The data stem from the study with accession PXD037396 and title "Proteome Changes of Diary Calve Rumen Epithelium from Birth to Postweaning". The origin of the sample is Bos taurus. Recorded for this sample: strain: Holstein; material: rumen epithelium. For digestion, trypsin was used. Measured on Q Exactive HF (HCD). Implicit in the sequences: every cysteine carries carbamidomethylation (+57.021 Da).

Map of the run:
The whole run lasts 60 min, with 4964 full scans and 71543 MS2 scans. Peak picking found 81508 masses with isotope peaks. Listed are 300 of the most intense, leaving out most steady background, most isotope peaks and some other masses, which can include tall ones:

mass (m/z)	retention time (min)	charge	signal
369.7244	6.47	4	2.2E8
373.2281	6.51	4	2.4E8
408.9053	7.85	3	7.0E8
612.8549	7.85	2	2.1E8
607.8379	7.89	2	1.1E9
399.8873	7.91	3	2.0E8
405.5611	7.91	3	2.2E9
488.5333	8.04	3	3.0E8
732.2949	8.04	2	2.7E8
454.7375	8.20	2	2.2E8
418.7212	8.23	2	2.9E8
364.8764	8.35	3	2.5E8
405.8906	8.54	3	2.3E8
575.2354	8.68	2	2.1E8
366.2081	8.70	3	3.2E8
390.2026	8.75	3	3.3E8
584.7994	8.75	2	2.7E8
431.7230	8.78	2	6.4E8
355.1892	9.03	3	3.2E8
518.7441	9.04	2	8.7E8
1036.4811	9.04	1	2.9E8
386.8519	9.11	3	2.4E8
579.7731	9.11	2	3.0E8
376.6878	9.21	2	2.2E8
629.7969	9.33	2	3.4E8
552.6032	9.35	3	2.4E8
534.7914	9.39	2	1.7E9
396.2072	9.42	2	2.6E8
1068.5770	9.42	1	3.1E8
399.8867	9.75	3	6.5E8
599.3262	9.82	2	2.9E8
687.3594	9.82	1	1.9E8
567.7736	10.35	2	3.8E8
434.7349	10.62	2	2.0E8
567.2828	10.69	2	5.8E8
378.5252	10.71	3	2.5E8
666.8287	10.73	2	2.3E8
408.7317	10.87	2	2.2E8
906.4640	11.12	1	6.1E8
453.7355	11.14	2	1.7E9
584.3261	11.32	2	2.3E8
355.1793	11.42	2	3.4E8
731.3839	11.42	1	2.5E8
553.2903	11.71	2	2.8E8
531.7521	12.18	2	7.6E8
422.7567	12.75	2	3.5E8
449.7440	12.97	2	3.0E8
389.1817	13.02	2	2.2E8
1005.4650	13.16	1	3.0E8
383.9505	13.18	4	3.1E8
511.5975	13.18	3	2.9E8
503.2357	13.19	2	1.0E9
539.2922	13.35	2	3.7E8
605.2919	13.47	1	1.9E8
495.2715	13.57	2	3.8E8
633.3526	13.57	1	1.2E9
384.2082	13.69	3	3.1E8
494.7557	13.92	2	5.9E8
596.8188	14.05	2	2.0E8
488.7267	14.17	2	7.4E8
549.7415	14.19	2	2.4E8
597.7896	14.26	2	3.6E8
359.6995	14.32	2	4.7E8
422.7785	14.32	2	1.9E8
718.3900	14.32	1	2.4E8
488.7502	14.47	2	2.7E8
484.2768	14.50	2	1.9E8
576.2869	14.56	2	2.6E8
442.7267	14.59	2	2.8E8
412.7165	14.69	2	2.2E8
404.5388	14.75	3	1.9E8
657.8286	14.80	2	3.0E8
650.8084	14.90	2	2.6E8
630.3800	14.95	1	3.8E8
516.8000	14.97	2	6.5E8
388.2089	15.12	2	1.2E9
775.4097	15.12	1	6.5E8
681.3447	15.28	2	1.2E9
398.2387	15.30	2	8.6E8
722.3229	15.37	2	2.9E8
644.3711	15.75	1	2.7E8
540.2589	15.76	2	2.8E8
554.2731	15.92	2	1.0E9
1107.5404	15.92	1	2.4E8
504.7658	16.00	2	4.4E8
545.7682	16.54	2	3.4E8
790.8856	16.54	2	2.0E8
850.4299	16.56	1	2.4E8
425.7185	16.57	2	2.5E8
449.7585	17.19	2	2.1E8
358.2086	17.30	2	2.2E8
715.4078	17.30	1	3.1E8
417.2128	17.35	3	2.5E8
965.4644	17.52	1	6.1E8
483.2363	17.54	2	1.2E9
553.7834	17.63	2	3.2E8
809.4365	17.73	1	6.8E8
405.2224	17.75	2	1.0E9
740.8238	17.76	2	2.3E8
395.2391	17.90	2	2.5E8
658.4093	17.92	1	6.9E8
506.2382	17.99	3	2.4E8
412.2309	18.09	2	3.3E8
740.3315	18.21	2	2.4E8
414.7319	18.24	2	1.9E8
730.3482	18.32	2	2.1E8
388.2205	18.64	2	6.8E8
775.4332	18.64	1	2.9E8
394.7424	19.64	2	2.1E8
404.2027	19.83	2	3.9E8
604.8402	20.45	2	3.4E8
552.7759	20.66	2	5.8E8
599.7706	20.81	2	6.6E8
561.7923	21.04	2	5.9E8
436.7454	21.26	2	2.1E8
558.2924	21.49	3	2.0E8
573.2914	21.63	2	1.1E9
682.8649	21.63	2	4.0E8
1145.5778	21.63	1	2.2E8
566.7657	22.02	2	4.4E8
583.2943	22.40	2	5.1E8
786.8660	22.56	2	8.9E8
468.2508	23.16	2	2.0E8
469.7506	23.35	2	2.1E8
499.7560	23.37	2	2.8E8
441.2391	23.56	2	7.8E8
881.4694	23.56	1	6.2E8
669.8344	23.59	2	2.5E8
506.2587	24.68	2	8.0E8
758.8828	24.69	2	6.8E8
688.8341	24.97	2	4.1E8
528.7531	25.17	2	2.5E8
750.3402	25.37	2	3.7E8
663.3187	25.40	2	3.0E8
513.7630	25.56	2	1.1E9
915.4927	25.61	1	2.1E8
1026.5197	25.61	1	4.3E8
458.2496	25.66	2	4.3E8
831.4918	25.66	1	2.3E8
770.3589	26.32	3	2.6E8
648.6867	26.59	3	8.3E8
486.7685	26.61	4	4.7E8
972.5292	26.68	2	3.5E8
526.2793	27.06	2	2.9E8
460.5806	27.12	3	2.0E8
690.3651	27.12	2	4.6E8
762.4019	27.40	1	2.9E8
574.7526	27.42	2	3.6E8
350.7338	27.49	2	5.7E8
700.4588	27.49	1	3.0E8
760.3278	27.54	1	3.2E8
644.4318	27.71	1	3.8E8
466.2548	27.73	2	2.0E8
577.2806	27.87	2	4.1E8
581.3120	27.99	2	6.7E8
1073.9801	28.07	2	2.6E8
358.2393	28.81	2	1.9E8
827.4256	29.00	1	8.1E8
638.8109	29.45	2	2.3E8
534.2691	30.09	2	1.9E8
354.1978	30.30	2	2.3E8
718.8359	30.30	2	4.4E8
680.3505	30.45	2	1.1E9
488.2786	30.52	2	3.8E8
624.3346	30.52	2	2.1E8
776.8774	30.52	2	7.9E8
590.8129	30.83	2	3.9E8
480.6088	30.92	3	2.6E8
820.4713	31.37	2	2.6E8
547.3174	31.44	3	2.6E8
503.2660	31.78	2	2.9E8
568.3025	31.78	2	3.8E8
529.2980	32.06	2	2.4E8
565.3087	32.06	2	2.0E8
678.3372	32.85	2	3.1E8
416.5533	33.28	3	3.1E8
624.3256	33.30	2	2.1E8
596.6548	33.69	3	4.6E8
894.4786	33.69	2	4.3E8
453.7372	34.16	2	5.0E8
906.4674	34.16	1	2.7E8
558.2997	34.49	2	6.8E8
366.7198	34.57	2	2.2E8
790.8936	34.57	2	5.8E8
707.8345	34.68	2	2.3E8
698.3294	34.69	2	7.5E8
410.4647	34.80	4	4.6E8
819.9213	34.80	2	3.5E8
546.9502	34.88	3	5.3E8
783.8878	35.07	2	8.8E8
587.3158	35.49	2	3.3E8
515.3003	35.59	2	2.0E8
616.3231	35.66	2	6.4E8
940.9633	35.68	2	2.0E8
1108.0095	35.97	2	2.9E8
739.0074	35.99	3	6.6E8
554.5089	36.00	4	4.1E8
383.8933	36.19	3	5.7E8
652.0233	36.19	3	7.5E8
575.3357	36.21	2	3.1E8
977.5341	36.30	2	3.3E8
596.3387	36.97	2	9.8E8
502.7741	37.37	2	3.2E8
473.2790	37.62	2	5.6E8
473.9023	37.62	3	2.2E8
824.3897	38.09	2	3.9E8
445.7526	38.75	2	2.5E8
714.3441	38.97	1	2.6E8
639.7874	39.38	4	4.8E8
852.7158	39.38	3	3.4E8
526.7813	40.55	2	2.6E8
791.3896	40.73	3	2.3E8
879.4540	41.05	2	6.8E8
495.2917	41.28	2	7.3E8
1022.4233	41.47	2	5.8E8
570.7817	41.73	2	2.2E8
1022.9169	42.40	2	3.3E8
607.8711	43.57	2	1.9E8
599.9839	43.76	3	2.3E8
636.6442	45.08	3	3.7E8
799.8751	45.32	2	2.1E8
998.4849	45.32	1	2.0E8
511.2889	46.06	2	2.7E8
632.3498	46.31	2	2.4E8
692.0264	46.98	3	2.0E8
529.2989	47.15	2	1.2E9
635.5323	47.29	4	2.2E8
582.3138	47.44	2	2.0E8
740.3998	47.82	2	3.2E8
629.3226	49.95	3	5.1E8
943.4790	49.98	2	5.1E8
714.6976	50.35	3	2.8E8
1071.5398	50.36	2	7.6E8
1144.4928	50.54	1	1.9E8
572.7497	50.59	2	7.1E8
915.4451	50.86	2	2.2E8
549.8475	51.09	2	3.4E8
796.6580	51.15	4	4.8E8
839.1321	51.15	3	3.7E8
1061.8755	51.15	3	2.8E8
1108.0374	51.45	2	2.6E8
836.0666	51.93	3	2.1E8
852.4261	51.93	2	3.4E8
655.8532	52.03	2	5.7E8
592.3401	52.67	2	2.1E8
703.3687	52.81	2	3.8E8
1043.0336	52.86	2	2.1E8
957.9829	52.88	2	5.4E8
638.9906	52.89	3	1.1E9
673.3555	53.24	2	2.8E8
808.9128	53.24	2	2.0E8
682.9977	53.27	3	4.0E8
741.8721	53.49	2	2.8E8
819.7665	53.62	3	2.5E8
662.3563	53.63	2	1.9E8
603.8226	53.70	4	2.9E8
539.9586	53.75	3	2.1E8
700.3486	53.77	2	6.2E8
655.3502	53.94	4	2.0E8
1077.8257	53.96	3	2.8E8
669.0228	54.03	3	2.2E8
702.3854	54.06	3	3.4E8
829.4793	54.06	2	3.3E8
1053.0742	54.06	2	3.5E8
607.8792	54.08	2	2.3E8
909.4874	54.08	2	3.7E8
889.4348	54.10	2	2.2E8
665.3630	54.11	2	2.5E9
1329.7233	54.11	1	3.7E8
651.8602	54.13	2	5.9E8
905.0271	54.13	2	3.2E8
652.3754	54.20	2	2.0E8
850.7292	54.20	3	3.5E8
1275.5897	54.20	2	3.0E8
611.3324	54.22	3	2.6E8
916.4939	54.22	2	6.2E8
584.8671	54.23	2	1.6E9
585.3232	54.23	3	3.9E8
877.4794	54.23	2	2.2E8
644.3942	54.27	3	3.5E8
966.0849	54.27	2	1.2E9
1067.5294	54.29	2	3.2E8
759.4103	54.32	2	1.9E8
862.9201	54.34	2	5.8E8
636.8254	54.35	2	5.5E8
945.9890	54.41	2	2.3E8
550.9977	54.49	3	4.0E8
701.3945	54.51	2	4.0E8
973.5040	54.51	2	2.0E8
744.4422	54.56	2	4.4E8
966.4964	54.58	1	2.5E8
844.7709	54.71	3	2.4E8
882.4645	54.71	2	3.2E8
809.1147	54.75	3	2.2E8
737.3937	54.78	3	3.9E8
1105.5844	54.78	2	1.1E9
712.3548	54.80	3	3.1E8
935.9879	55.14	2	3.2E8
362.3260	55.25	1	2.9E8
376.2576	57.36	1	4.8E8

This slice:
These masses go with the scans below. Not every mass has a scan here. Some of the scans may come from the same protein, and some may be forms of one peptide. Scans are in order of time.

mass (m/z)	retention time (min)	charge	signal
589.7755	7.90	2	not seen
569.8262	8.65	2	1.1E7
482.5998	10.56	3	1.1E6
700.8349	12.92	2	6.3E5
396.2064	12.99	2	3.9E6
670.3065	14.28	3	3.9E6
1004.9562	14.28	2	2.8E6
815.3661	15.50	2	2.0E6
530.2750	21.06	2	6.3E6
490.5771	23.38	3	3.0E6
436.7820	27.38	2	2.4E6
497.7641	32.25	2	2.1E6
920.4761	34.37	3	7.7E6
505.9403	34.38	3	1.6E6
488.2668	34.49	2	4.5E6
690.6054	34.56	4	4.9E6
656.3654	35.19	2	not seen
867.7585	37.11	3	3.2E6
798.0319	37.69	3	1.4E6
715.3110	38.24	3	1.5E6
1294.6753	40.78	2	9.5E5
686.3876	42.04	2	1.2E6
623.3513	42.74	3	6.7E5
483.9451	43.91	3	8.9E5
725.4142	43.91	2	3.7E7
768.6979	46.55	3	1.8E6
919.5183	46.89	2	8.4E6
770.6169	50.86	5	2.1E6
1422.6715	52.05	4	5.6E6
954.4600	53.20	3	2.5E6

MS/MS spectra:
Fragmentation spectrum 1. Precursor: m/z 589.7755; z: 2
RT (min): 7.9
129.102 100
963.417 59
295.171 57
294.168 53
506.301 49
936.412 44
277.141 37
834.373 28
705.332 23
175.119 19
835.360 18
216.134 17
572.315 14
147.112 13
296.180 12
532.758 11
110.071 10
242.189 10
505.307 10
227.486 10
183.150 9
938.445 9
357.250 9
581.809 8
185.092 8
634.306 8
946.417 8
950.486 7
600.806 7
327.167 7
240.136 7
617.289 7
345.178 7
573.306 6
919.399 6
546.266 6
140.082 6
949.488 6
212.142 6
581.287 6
Ranked matches:
#1 SKEEACEAVR (99%)
Assigned peaks:
175.12: y1
634.31: y5
705.33: y6
834.37: y7
963.42: y8
546.27: y9^2
216.13: b2
345.18: b3
327.17: b3-18

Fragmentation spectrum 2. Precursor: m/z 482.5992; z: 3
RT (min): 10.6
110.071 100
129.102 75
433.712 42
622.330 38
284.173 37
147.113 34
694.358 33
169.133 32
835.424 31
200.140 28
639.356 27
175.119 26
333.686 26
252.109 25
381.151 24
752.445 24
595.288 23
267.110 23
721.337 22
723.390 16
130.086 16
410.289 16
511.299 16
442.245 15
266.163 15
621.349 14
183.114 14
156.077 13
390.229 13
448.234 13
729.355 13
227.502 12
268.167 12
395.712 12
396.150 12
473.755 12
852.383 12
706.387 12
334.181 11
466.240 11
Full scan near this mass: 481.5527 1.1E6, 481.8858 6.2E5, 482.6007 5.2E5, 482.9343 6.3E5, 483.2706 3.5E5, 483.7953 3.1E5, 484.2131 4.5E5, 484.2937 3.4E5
Ranked matches:
#1 AKHEEVLQNLHK (99%)
Assigned peaks:
147.11: y1
284.17: y2
511.30: y4
639.36: y5
752.45: y6
200.14: b2
466.24: b4
595.29: b5
694.36: b6
129.10: y1-18
130.09: y1-17
266.16: y2-18
622.33: y5-17
183.11: b2-17
448.23: b4-18
395.71: b7-17^2
267.11: internal-HE
396.15: internal-HEE
110.07: imm H

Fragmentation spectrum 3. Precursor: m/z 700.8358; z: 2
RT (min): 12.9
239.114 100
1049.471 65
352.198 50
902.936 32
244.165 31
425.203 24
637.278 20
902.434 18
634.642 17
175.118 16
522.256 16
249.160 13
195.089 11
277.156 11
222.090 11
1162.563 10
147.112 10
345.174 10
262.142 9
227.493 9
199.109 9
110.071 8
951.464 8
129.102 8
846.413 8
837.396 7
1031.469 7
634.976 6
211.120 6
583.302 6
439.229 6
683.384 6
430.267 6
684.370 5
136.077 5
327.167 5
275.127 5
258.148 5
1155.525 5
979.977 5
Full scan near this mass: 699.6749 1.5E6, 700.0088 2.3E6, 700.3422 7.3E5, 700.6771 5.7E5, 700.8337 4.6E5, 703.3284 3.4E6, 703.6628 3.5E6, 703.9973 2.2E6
Ranked matches:
#1 THIPDTVN(deam)GSSSGK (90%)
Assigned peaks:
147.11: y1
522.26: y6
637.28: y7
837.40: y9
1049.47: y11
1162.56: y12
239.11: b2
352.20: b3
129.10: y1-18
1031.47: y11-18
211.12: a2
110.07: imm H

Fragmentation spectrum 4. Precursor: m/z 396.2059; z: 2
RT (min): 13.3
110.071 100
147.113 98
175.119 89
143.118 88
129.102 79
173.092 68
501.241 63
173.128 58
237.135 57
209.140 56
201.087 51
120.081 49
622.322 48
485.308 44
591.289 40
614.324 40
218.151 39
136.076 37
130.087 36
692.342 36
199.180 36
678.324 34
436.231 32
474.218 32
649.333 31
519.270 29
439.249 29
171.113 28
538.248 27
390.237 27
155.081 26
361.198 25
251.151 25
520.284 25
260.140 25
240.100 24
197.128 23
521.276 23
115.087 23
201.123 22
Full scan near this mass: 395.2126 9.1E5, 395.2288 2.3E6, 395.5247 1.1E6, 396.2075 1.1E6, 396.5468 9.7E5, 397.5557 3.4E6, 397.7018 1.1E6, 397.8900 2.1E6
Ranked matches:
#1 AAELMTR (80%)
#2 VTADMVR (5%)
#3 other (15%)
Assigned peaks for the first candidate:
175.12: y1
520.28: y4
649.33: y5
115.09: a2

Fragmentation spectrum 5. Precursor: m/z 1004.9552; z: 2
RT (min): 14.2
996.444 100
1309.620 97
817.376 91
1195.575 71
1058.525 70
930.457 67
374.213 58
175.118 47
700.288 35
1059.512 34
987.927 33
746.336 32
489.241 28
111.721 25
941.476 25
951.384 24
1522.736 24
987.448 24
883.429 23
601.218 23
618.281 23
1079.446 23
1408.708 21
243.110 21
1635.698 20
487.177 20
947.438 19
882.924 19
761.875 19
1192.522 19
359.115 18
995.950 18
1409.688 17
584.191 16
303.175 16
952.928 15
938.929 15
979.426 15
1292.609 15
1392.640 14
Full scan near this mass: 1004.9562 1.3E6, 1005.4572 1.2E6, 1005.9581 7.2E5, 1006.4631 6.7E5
Ranked matches:
#1 DENQNVNHQLAQEDAQR (99%)
Assigned peaks:
175.12: y1
303.18: y2
374.21: y3
489.24: y4
618.28: y5
746.34: y6
817.38: y7
930.46: y8
1058.53: y9
1195.58: y10
1309.62: y11
1408.71: y12
1522.74: y13
761.88: y13^2
882.92: y15^2
947.44: y16^2
359.12: b3
487.18: b4
601.22: b5
700.29: b6
951.38: b8
1079.45: b9
1192.52: b10
1635.70: b14
1292.61: y11-17
938.93: y16-17^2
584.19: b5-17
995.95: prec-18^2
996.44: prec-17^2
243.11: internal-NQ
883.43: y15^2 iso1

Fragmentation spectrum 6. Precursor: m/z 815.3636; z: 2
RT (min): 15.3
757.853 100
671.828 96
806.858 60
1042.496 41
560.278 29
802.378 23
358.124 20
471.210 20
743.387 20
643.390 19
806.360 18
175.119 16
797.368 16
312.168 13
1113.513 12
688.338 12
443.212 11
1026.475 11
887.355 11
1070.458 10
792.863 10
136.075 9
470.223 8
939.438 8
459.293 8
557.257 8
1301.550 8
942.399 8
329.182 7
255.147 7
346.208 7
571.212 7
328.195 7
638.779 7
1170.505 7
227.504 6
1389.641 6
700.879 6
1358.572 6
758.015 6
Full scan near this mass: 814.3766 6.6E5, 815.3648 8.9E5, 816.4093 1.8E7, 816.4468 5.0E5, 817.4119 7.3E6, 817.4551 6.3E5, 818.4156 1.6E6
Ranked matches:
#1 (pyro)-QEIYSSHNQPSSGGR (99%)
Assigned peaks:
175.12: y1
560.28: y6
688.34: y7
802.38: y8
939.44: y9
470.22: y9^2
1026.48: y10
1113.51: y11
557.26: y11^2
638.78: y12^2
1389.64: y13
942.40: b8
1070.46: b9
806.36: prec-18^2
806.86: prec-17^2
136.08: imm Y

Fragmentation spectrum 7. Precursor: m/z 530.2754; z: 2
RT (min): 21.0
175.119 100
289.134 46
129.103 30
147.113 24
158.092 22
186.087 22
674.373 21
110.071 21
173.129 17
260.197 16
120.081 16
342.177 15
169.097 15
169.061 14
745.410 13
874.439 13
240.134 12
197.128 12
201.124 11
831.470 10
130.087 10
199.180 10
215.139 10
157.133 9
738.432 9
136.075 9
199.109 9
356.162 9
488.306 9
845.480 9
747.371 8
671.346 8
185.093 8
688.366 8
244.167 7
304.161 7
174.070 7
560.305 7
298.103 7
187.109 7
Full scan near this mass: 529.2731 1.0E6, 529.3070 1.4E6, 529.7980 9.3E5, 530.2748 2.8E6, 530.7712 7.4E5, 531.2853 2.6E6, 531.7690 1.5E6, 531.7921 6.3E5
Ranked matches:
#1 ANEAGELDLK (90%)
Assigned peaks:
147.11: y1
260.20: y2
488.31: y4
674.37: y6
745.41: y7
186.09: b2
129.10: y1-18
130.09: y1-17
169.06: b2-17
298.10: b3-17
158.09: a2

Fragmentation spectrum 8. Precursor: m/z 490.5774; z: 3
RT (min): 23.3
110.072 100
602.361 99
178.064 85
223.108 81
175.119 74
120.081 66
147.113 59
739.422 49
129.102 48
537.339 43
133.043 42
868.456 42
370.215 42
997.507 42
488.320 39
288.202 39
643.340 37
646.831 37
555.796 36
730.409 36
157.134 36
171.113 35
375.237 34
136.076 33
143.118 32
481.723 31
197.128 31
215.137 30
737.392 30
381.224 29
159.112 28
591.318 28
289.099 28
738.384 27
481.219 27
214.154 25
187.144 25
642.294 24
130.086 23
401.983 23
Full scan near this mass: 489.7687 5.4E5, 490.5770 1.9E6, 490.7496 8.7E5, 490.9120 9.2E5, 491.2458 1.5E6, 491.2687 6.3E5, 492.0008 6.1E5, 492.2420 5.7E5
Ranked matches:
#1 CQALEEHNLSLR (99%)
Assigned peaks:
175.12: y1
288.20: y2
375.24: y3
488.32: y4
602.36: y5
739.42: y6
370.22: y6^2
868.46: y7
997.51: y8
555.80: y9^2
591.32: y10^2
289.10: b2
646.83: y11-17^2
133.04: a1
110.07: imm H

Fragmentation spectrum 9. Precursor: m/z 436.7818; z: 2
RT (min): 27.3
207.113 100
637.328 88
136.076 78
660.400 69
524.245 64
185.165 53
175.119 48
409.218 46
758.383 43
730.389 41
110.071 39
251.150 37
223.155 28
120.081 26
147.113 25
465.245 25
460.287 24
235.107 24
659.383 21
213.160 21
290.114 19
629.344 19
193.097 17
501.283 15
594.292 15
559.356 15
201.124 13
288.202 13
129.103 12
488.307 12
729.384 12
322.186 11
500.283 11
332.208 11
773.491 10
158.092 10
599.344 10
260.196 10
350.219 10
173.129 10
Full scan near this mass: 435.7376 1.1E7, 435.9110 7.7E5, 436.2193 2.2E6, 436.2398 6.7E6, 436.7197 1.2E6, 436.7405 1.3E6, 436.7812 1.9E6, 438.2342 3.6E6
Ranked matches:
#1 VLTVTAIR (99%)
Assigned peaks:
175.12: y1
288.20: y2
460.29: y4
559.36: y5
660.40: y6
773.49: y7
213.16: b2
158.09: y1-17
185.17: a2

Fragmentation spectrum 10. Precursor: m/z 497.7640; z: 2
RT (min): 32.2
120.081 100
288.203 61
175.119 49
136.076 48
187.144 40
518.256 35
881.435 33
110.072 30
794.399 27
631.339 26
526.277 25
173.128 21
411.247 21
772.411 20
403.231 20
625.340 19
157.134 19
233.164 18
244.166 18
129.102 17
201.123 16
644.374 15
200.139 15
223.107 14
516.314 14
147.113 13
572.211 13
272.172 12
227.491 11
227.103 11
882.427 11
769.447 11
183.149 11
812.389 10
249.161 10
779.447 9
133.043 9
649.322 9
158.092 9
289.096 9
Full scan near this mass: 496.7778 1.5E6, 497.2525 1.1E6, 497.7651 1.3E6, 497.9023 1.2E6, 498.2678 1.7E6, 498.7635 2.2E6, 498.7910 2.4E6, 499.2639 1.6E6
Ranked matches:
#1 LSDYEVIR (95%)
Assigned peaks:
175.12: y1
288.20: y2
516.31: y4
794.40: y6
881.44: y7
201.12: b2
158.09: y1-17
173.13: a2
136.08: imm Y
Probable second peptide in the scan: CPENAFFVDHVR (3+, m/z 497.57): y3 411.25, y4 526.28, b5 572.21, y5 625.34, y6 772.41

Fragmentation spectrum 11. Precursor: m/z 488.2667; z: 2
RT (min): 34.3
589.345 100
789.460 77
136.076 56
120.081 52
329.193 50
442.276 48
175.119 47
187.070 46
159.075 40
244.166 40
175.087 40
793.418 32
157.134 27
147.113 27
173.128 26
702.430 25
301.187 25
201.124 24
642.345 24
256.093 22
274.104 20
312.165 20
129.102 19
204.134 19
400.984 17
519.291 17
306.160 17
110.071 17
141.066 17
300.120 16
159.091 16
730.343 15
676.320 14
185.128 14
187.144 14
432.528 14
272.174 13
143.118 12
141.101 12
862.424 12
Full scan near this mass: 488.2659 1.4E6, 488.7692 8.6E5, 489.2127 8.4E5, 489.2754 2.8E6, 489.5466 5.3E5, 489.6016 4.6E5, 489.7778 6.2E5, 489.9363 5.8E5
Ranked matches:
#1 GESLFLGPR (99%)
Assigned peaks:
175.12: y1
272.17: y2
329.19: y3
442.28: y4
589.35: y5
702.43: y6
789.46: y7
187.07: b2
274.10: b3
312.17: y3-17
256.09: b3-18
159.08: a2
173.13: internal-SL-28
201.12: internal-SL
120.08: imm F

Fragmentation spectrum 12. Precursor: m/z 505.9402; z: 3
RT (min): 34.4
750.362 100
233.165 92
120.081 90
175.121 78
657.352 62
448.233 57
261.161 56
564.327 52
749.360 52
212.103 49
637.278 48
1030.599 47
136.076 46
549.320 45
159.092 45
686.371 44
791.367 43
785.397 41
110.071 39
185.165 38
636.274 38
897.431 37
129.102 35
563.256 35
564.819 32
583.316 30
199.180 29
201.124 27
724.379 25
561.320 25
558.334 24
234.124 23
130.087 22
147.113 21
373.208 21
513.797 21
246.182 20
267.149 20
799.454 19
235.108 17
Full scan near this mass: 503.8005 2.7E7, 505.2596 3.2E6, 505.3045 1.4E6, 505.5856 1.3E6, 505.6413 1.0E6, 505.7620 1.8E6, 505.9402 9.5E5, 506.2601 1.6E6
Ranked matches:
#1 TTWTASPFRPPVR (85%)
#2 other (15%)
Assigned peaks:
175.12: y1
513.80: y9^2
564.33: y10^2
657.35: y11^2
120.08: imm F
159.09: imm W

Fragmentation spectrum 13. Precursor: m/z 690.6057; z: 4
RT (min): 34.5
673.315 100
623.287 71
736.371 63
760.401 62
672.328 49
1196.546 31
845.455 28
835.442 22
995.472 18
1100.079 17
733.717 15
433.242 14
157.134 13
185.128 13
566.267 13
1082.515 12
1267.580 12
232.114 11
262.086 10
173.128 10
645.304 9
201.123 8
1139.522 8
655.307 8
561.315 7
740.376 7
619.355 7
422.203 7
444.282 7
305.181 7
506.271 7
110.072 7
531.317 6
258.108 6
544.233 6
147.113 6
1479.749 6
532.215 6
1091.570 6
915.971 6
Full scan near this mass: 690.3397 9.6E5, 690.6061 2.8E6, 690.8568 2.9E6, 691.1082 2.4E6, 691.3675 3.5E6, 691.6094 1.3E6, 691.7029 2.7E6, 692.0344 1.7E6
Ranked matches:
#1 ISTCVPGTLHITPNTEQELHSPTVK (90%)
Assigned peaks:
147.11: y1
444.28: y4
531.32: y5
1479.75: y13
740.38: y13^2
915.97: y16^2
1100.08: y20^2
733.72: y20^3
201.12: b2
1091.57: y20-17^2
173.13: a2
110.07: imm H

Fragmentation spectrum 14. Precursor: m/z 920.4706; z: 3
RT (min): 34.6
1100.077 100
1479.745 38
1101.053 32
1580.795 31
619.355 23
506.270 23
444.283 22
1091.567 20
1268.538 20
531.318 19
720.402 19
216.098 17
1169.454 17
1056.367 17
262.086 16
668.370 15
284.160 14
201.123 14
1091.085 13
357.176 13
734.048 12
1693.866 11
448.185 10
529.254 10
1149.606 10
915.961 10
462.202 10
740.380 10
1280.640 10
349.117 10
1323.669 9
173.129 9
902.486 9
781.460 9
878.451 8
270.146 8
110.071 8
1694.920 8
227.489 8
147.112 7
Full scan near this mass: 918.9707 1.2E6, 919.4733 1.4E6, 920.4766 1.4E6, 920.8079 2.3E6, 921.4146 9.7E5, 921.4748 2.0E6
Same neutral mass as scan 13, at another charge and at about the same time. Recurring here: scan 13's b2, y1, y4, y5, y13, y13^2, y16^2 and y20^2.
Ranked matches:
#1 ISTCVPGTLHITPNTEQELHSPTVK (99%)
Assigned peaks:
147.11: y1
444.28: y4
531.32: y5
668.37: y6
781.46: y7
1479.75: y13
740.38: y13^2
1580.80: y14
1693.87: y15
915.96: y16^2
1100.08: y20^2
1149.61: y21^2
1323.67: y24^2
201.12: b2
462.20: b4
1091.09: y20-18^2
1091.57: y20-17^2
284.16: b3-18
173.13: a2
216.10: internal-NT
262.09: internal-TC
349.12: internal-STC
448.19: internal-STCV
506.27: internal-PGTLH
619.36: internal-PGTLHI
110.07: imm H

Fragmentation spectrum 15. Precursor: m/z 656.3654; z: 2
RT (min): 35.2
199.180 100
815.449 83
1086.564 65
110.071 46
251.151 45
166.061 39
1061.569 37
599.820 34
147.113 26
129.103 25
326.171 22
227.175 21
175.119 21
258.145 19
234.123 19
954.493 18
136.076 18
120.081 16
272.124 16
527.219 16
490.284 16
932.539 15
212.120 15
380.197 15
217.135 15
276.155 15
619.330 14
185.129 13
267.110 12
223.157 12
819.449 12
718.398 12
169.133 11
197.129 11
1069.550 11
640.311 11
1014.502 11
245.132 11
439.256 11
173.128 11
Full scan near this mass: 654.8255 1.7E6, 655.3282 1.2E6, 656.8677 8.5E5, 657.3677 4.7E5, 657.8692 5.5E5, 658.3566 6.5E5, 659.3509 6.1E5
Ranked matches:
#1 IHELTSLLEEK (99%)
Assigned peaks:
147.11: y1
276.16: y2
718.40: y6
819.45: y7
932.54: y8
1061.57: y9
599.82: y10^2
251.15: b2
380.20: b3
129.10: y1-18
258.15: y2-18
223.16: a2
110.07: imm H

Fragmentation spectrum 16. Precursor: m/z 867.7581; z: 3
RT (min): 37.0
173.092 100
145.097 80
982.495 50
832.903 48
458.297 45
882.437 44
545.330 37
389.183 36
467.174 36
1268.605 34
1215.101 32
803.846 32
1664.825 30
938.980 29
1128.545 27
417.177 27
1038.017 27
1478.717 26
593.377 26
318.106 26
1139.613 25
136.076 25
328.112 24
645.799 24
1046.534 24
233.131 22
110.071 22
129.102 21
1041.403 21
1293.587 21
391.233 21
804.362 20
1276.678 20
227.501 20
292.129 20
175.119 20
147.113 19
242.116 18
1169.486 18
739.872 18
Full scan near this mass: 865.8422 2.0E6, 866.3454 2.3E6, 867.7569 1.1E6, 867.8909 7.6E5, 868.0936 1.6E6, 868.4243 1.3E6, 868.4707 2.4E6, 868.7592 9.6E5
Ranked matches:
#1 TASSYQSLVWSDHSQELHSPTLK (99%)
Assigned peaks:
147.11: y1
458.30: y4
545.33: y5
1139.61: y10
1276.68: y11
1478.72: y13
739.87: y13^2
1664.83: y14
832.90: y14^2
882.44: y15^2
938.98: y16^2
982.50: y17^2
1046.53: y18^2
1215.10: y21^2
173.09: b2
129.10: y1-18
1038.02: y18-17^2
242.12: b3-18
145.10: a2
292.13: internal-YQ
110.07: imm H
136.08: imm Y

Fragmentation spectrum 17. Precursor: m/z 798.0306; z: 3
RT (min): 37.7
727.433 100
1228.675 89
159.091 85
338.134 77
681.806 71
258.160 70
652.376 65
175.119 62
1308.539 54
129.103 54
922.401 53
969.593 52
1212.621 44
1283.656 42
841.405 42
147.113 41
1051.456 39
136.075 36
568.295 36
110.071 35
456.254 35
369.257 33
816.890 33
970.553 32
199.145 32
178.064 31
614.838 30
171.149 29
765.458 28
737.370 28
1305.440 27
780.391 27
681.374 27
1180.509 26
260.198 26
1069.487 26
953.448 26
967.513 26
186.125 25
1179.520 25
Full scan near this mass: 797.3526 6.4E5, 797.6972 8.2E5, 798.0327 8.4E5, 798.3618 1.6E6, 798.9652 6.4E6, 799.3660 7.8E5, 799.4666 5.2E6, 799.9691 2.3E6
Ranked matches:
#1 QPEMCLCCEDVGGKPELQLK as its M+1 isotope (85%)
#2 Q(deam)PEMCLCCEDVGGKPELQLK (5%)
Assigned peaks for the first candidate:
147.11: y1
260.20: y2
727.43: y6
816.89: y14^2
953.45: y16^2
129.10: y1-18
338.13: b3-17
1305.44: b10-18

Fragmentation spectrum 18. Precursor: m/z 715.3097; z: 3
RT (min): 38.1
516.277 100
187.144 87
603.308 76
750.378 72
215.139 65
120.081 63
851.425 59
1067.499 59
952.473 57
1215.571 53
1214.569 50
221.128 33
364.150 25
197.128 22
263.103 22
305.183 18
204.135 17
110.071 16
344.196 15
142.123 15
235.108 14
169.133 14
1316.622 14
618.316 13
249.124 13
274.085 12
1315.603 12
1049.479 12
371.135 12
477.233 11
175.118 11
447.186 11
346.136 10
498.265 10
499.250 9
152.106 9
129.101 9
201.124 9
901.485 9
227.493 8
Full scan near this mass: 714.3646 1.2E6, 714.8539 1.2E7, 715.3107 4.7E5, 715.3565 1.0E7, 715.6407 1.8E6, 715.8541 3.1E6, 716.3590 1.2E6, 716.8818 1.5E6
Ranked matches:
#1 (ac)-ACFLGHDGGIHTSAMDCPR (50%)
#2 other (50%)
Assigned peaks:
175.12: y1
274.09: b2
110.07: imm H
120.08: imm F

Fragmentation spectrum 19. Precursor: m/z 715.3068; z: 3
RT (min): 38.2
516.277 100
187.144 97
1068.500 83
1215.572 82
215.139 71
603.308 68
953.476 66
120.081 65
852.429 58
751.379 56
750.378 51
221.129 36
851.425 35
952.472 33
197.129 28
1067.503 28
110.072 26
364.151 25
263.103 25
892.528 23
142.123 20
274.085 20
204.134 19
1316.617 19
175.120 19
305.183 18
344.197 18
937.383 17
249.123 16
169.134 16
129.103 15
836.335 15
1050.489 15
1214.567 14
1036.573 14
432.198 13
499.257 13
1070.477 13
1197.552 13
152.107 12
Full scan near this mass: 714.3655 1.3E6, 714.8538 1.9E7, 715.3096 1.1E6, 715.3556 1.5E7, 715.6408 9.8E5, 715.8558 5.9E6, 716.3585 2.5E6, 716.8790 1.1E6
Ranked matches:
#1 (ac)-ACFLGHDGGIHTSAMDCPR (90%)
Assigned peaks:
175.12: y1
432.20: y3
836.34: y7
937.38: y8
274.09: b2
1070.48: b10
110.07: imm H
120.08: imm F

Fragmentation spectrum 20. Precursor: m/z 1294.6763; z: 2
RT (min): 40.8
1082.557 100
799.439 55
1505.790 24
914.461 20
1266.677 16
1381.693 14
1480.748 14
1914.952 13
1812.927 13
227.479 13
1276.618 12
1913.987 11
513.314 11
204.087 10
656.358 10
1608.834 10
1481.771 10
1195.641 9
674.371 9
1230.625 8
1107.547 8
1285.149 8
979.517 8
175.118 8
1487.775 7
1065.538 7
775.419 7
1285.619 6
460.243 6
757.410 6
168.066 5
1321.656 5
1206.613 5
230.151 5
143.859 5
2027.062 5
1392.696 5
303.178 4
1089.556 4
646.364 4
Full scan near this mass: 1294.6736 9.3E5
Ranked matches:
#1 TKTETITGFQVDAIPAN(deam)GQTPIQR as its M+1 isotope (90%)
Assigned peaks:
175.12: y1
303.18: y2
513.31: y4
799.44: y7
914.46: y8
1082.56: y10
1195.64: y11
1266.68: y12
1381.69: y13
1480.75: y14
1608.83: y15
1812.93: y17
1913.99: y18
2027.06: y19
230.15: b2
460.24: b4
674.37: b6
775.42: b7
979.52: b9
1107.55: b10
1206.61: b11
1321.66: b12
1392.70: b13
1505.79: b14
1065.54: y10-17
656.36: b6-18
757.41: b7-18
1089.56: b10-18
1487.78: b14-18
1285.15: prec-18^2

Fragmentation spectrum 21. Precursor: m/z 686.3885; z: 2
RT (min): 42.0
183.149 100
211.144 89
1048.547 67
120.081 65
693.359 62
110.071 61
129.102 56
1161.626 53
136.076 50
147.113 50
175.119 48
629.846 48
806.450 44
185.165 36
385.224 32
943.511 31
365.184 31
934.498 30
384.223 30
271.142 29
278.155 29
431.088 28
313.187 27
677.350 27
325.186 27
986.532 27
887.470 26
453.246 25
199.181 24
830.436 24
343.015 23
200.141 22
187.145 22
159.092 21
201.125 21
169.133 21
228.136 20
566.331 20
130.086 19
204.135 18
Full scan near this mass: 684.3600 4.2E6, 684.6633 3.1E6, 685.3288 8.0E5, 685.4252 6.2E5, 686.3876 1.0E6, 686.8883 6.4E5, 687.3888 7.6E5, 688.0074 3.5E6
Ranked matches:
#1 LPLNQISQISMK (99%)
Assigned peaks:
147.11: y1
278.16: y2
365.18: y3
693.36: y6
806.45: y7
934.50: y8
1048.55: y9
1161.63: y10
629.85: y11^2
211.14: b2
566.33: b5
129.10: y1-18
130.09: y1-17
183.15: a2
200.14: internal-LN-28
201.13: internal-IS
228.14: internal-LN
325.19: internal-PLN
453.25: internal-PLNQ

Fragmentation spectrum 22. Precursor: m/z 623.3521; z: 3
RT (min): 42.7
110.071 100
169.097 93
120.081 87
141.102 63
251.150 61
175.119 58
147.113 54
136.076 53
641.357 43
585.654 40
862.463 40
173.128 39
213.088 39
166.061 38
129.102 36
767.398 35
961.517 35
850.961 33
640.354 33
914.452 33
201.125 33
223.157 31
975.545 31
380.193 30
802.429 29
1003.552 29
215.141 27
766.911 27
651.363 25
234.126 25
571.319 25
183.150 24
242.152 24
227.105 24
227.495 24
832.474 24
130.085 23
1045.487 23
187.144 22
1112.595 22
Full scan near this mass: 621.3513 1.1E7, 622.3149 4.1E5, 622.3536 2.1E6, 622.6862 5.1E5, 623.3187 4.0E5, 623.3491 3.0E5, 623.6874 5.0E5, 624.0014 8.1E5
Compared with scan 15, the neutral mass is about 556.32 Da heavier. Recurring here: that scan's b2, b3 and y1. Moved by the same mass: scan 15's y2 to 832.47 (y7 here).
Ranked matches:
#1 IHELTSLLEEKDSLIK (90%)
Assigned peaks:
147.11: y1
187.14: y3^2
832.47: y7
961.52: y8
585.65: y15^3
251.15: b2
380.19: b3
129.10: y1-18
130.09: y1-17
223.16: a2
110.07: imm H

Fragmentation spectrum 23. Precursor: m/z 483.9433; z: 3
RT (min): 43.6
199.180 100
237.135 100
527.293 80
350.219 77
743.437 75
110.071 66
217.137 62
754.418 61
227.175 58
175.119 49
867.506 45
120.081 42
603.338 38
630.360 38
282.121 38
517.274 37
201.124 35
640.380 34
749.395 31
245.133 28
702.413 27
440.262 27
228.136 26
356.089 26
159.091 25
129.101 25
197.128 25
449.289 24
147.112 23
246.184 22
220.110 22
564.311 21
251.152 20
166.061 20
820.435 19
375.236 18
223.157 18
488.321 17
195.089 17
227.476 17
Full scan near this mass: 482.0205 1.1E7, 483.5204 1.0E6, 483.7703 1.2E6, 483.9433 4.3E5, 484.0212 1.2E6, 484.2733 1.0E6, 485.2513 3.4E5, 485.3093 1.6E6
Ranked matches:
#1 QQQLHIVDLLSR (90%)
Assigned peaks:
175.12: y1
375.24: y3
488.32: y4
603.34: y5
702.41: y6
110.07: imm H

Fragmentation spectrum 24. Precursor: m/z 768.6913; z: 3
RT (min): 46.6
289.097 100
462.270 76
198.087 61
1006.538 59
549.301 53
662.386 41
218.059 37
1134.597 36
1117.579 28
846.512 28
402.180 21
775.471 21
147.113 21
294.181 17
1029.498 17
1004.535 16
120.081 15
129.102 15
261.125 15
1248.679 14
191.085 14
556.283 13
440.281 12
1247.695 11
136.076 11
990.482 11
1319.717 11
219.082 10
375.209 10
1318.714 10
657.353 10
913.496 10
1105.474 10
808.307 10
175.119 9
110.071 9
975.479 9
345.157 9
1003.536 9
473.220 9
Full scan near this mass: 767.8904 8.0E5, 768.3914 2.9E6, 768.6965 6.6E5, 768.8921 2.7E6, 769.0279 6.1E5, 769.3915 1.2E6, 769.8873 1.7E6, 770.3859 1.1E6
Ranked matches:
#1 LGRDDVLMELGPSIEEDCQK (60%)
#2 GTSVDGHSLASSNTDFAFSLYK (10%)
#3 other (30%)
Assigned peaks for the first candidate:
147.11: y1
808.31: y6
1105.47: y9
1029.50: b9
129.10: y1-18
Probable second peptide in the scan: GCALQCAILSPAFK (2+, m/z 768.39): b2 218.06, b3 289.10, y2 294.18, b4 402.18, y4 462.27, y5 549.30, y6 662.39, y7 775.47, y8 846.51, y9 1006.54, y10 1134.60, y12 1318.71

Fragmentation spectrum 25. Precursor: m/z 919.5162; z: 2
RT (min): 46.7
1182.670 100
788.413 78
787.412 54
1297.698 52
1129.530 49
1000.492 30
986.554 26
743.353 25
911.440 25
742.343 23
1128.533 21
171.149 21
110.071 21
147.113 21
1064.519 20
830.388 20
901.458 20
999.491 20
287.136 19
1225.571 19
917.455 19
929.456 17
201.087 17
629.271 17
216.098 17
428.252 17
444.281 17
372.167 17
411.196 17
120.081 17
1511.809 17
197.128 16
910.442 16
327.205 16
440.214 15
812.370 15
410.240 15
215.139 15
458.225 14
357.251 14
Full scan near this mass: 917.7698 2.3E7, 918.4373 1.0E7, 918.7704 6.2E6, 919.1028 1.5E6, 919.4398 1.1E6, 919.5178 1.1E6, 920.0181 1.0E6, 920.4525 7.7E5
Ranked matches:
#1 VVQTLDPVGSGEVLSPLK (90%)
Assigned peaks:
147.11: y1
357.25: y3
444.28: y4
986.55: y10
1182.67: y12
1297.70: y13
1511.81: y15
327.21: b3
428.25: b4
410.24: b4-18
171.15: a2
458.23: internal-QTLD

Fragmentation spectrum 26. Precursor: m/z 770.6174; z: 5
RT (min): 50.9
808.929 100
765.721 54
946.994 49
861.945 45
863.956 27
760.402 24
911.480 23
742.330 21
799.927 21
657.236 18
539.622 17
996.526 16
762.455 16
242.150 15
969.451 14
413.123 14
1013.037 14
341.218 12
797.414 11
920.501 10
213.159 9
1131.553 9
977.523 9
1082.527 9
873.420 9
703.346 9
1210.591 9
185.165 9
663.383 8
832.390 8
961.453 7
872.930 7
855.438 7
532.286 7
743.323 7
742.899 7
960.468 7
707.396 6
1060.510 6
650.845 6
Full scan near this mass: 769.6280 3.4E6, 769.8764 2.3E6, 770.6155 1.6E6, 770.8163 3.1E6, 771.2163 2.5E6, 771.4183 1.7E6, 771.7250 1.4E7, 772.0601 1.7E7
Ranked matches:
#1 VLLEAHVPLPHGTDNEVAVLQPPLVQLHEGNPYPR (90%)
Assigned peaks:
532.29: y4
703.35: y6
832.39: y7
969.45: y8
1082.53: y9
1210.59: y10
760.40: y13^2
808.93: y14^2
539.62: y14^3
213.16: b2
663.38: b6
762.46: b7
797.41: b15^2
861.95: b16^2
911.48: b17^2
946.99: b18^2
996.53: b19^2
799.93: y14-18^2
863.96: y15-18^2
920.50: y16-18^2
185.17: a2
242.15: internal-LQ
341.22: internal-VLQ

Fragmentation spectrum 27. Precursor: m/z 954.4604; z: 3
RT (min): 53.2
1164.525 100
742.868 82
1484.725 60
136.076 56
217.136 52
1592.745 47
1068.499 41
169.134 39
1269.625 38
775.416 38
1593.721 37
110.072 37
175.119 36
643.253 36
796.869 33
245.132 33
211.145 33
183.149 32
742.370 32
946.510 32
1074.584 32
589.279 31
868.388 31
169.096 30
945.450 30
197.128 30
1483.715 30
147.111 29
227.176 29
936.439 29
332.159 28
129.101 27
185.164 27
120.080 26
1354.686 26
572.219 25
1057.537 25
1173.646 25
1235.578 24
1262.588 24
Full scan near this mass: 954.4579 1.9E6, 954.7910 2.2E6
Ranked matches:
#1 MLSYPGAGHLIEPPYAPLCCVSWSR (90%)
Assigned peaks:
175.12: y1
1164.53: y9
1235.58: y10
1592.75: y13
796.87: y13^2
245.13: b2
332.16: b3
1269.63: b12
217.14: a2
110.07: imm H
136.08: imm Y

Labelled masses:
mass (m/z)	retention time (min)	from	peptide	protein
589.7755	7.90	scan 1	SKEEACEAVR	GART
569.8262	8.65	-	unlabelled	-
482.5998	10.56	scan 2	AKHEEVLQNLHK	CLIP1
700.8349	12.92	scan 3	THIPDTVN(deam)GSSSGK	RAB27B
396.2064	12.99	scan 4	AAELMTR (uncertain)	AFDN, if the peptide is right
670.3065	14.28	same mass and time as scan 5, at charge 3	DENQNVNHQLAQEDAQR	ANXA7
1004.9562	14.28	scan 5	DENQNVNHQLAQEDAQR	ANXA7
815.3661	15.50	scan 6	(pyro)-QEIYSSHNQPSSGGR	POF1B
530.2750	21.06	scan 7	ANEAGELDLK	Bile acid-CoA:amino acid N-acyltransferase (F1MBX4)
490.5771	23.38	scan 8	CQALEEHNLSLR	POF1B
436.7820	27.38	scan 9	VLTVTAIR	GART
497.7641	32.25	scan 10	LSDYEVIR	THOC7
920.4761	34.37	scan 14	ISTCVPGTLHITPNTEQELHSPTVK	POF1B
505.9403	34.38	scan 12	TTWTASPFRPPVR	BAG3
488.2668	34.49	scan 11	GESLFLGPR	TACSTD2
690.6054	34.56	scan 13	ISTCVPGTLHITPNTEQELHSPTVK	POF1B
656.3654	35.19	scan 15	IHELTSLLEEK	POF1B
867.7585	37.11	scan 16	TASSYQSLVWSDHSQELHSPTLK	POF1B
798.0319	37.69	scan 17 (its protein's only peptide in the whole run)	QPEMCLCCEDVGGKPELQLK as its M+1 isotope	IL36G (rests on one peptide)
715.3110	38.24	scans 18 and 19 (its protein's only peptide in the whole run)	(ac)-ACFLGHDGGIHTSAMDCPR	IL36G (rests on one peptide)
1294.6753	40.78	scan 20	TKTETITGFQVDAIPAN(deam)GQTPIQR as its M+1 isotope	FN1
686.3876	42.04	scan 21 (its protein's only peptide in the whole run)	LPLNQISQISMK	MRRF (rests on one peptide)
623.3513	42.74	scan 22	IHELTSLLEEKDSLIK	POF1B
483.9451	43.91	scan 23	QQQLHIVDLLSR	AFDN
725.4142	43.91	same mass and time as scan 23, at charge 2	QQQLHIVDLLSR	AFDN
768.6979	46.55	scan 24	LGRDDVLMELGPSIEEDCQK (uncertain)	MYD88, if the peptide is right
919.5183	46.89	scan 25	VVQTLDPVGSGEVLSPLK	POF1B
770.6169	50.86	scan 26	VLLEAHVPLPHGTDNEVAVLQPPLVQLHEGNPYPR	COL18A1
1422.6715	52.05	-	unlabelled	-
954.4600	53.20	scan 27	MLSYPGAGHLIEPPYAPLCCVSWSR	Bile acid-CoA:amino acid N-acyltransferase (F1MBX4)

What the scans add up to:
- Scans 1 and 9: 2 peptides of Trifunctional purine biosynthetic protein adenosine-3 (GART, Q59A32). These scans cover residues 163-172 and 386-393 of its 1010 residues.
- Scans 6, 8, 13, 14, 15, 16, 22 and 25: 7 peptides of POF1B actin binding protein (POF1B, G3X748). These scans cover residues 63-128, 399-410, 504-519 and 530-544 of its 590 residues.
- Scans 7 and 27: 2 peptides of Bile acid-CoA:amino acid N-acyltransferase (LOC530653, F1MBX4). These scans cover residues 117-126 and 419-443 of its 484 residues.
- Scans 17 and 19: 2 peptides of Interleukin-1 (IL36G, F1MYY4). These scans cover residues 2-20 and 78-97 of its 174 residues. Scan 18 may belong here too.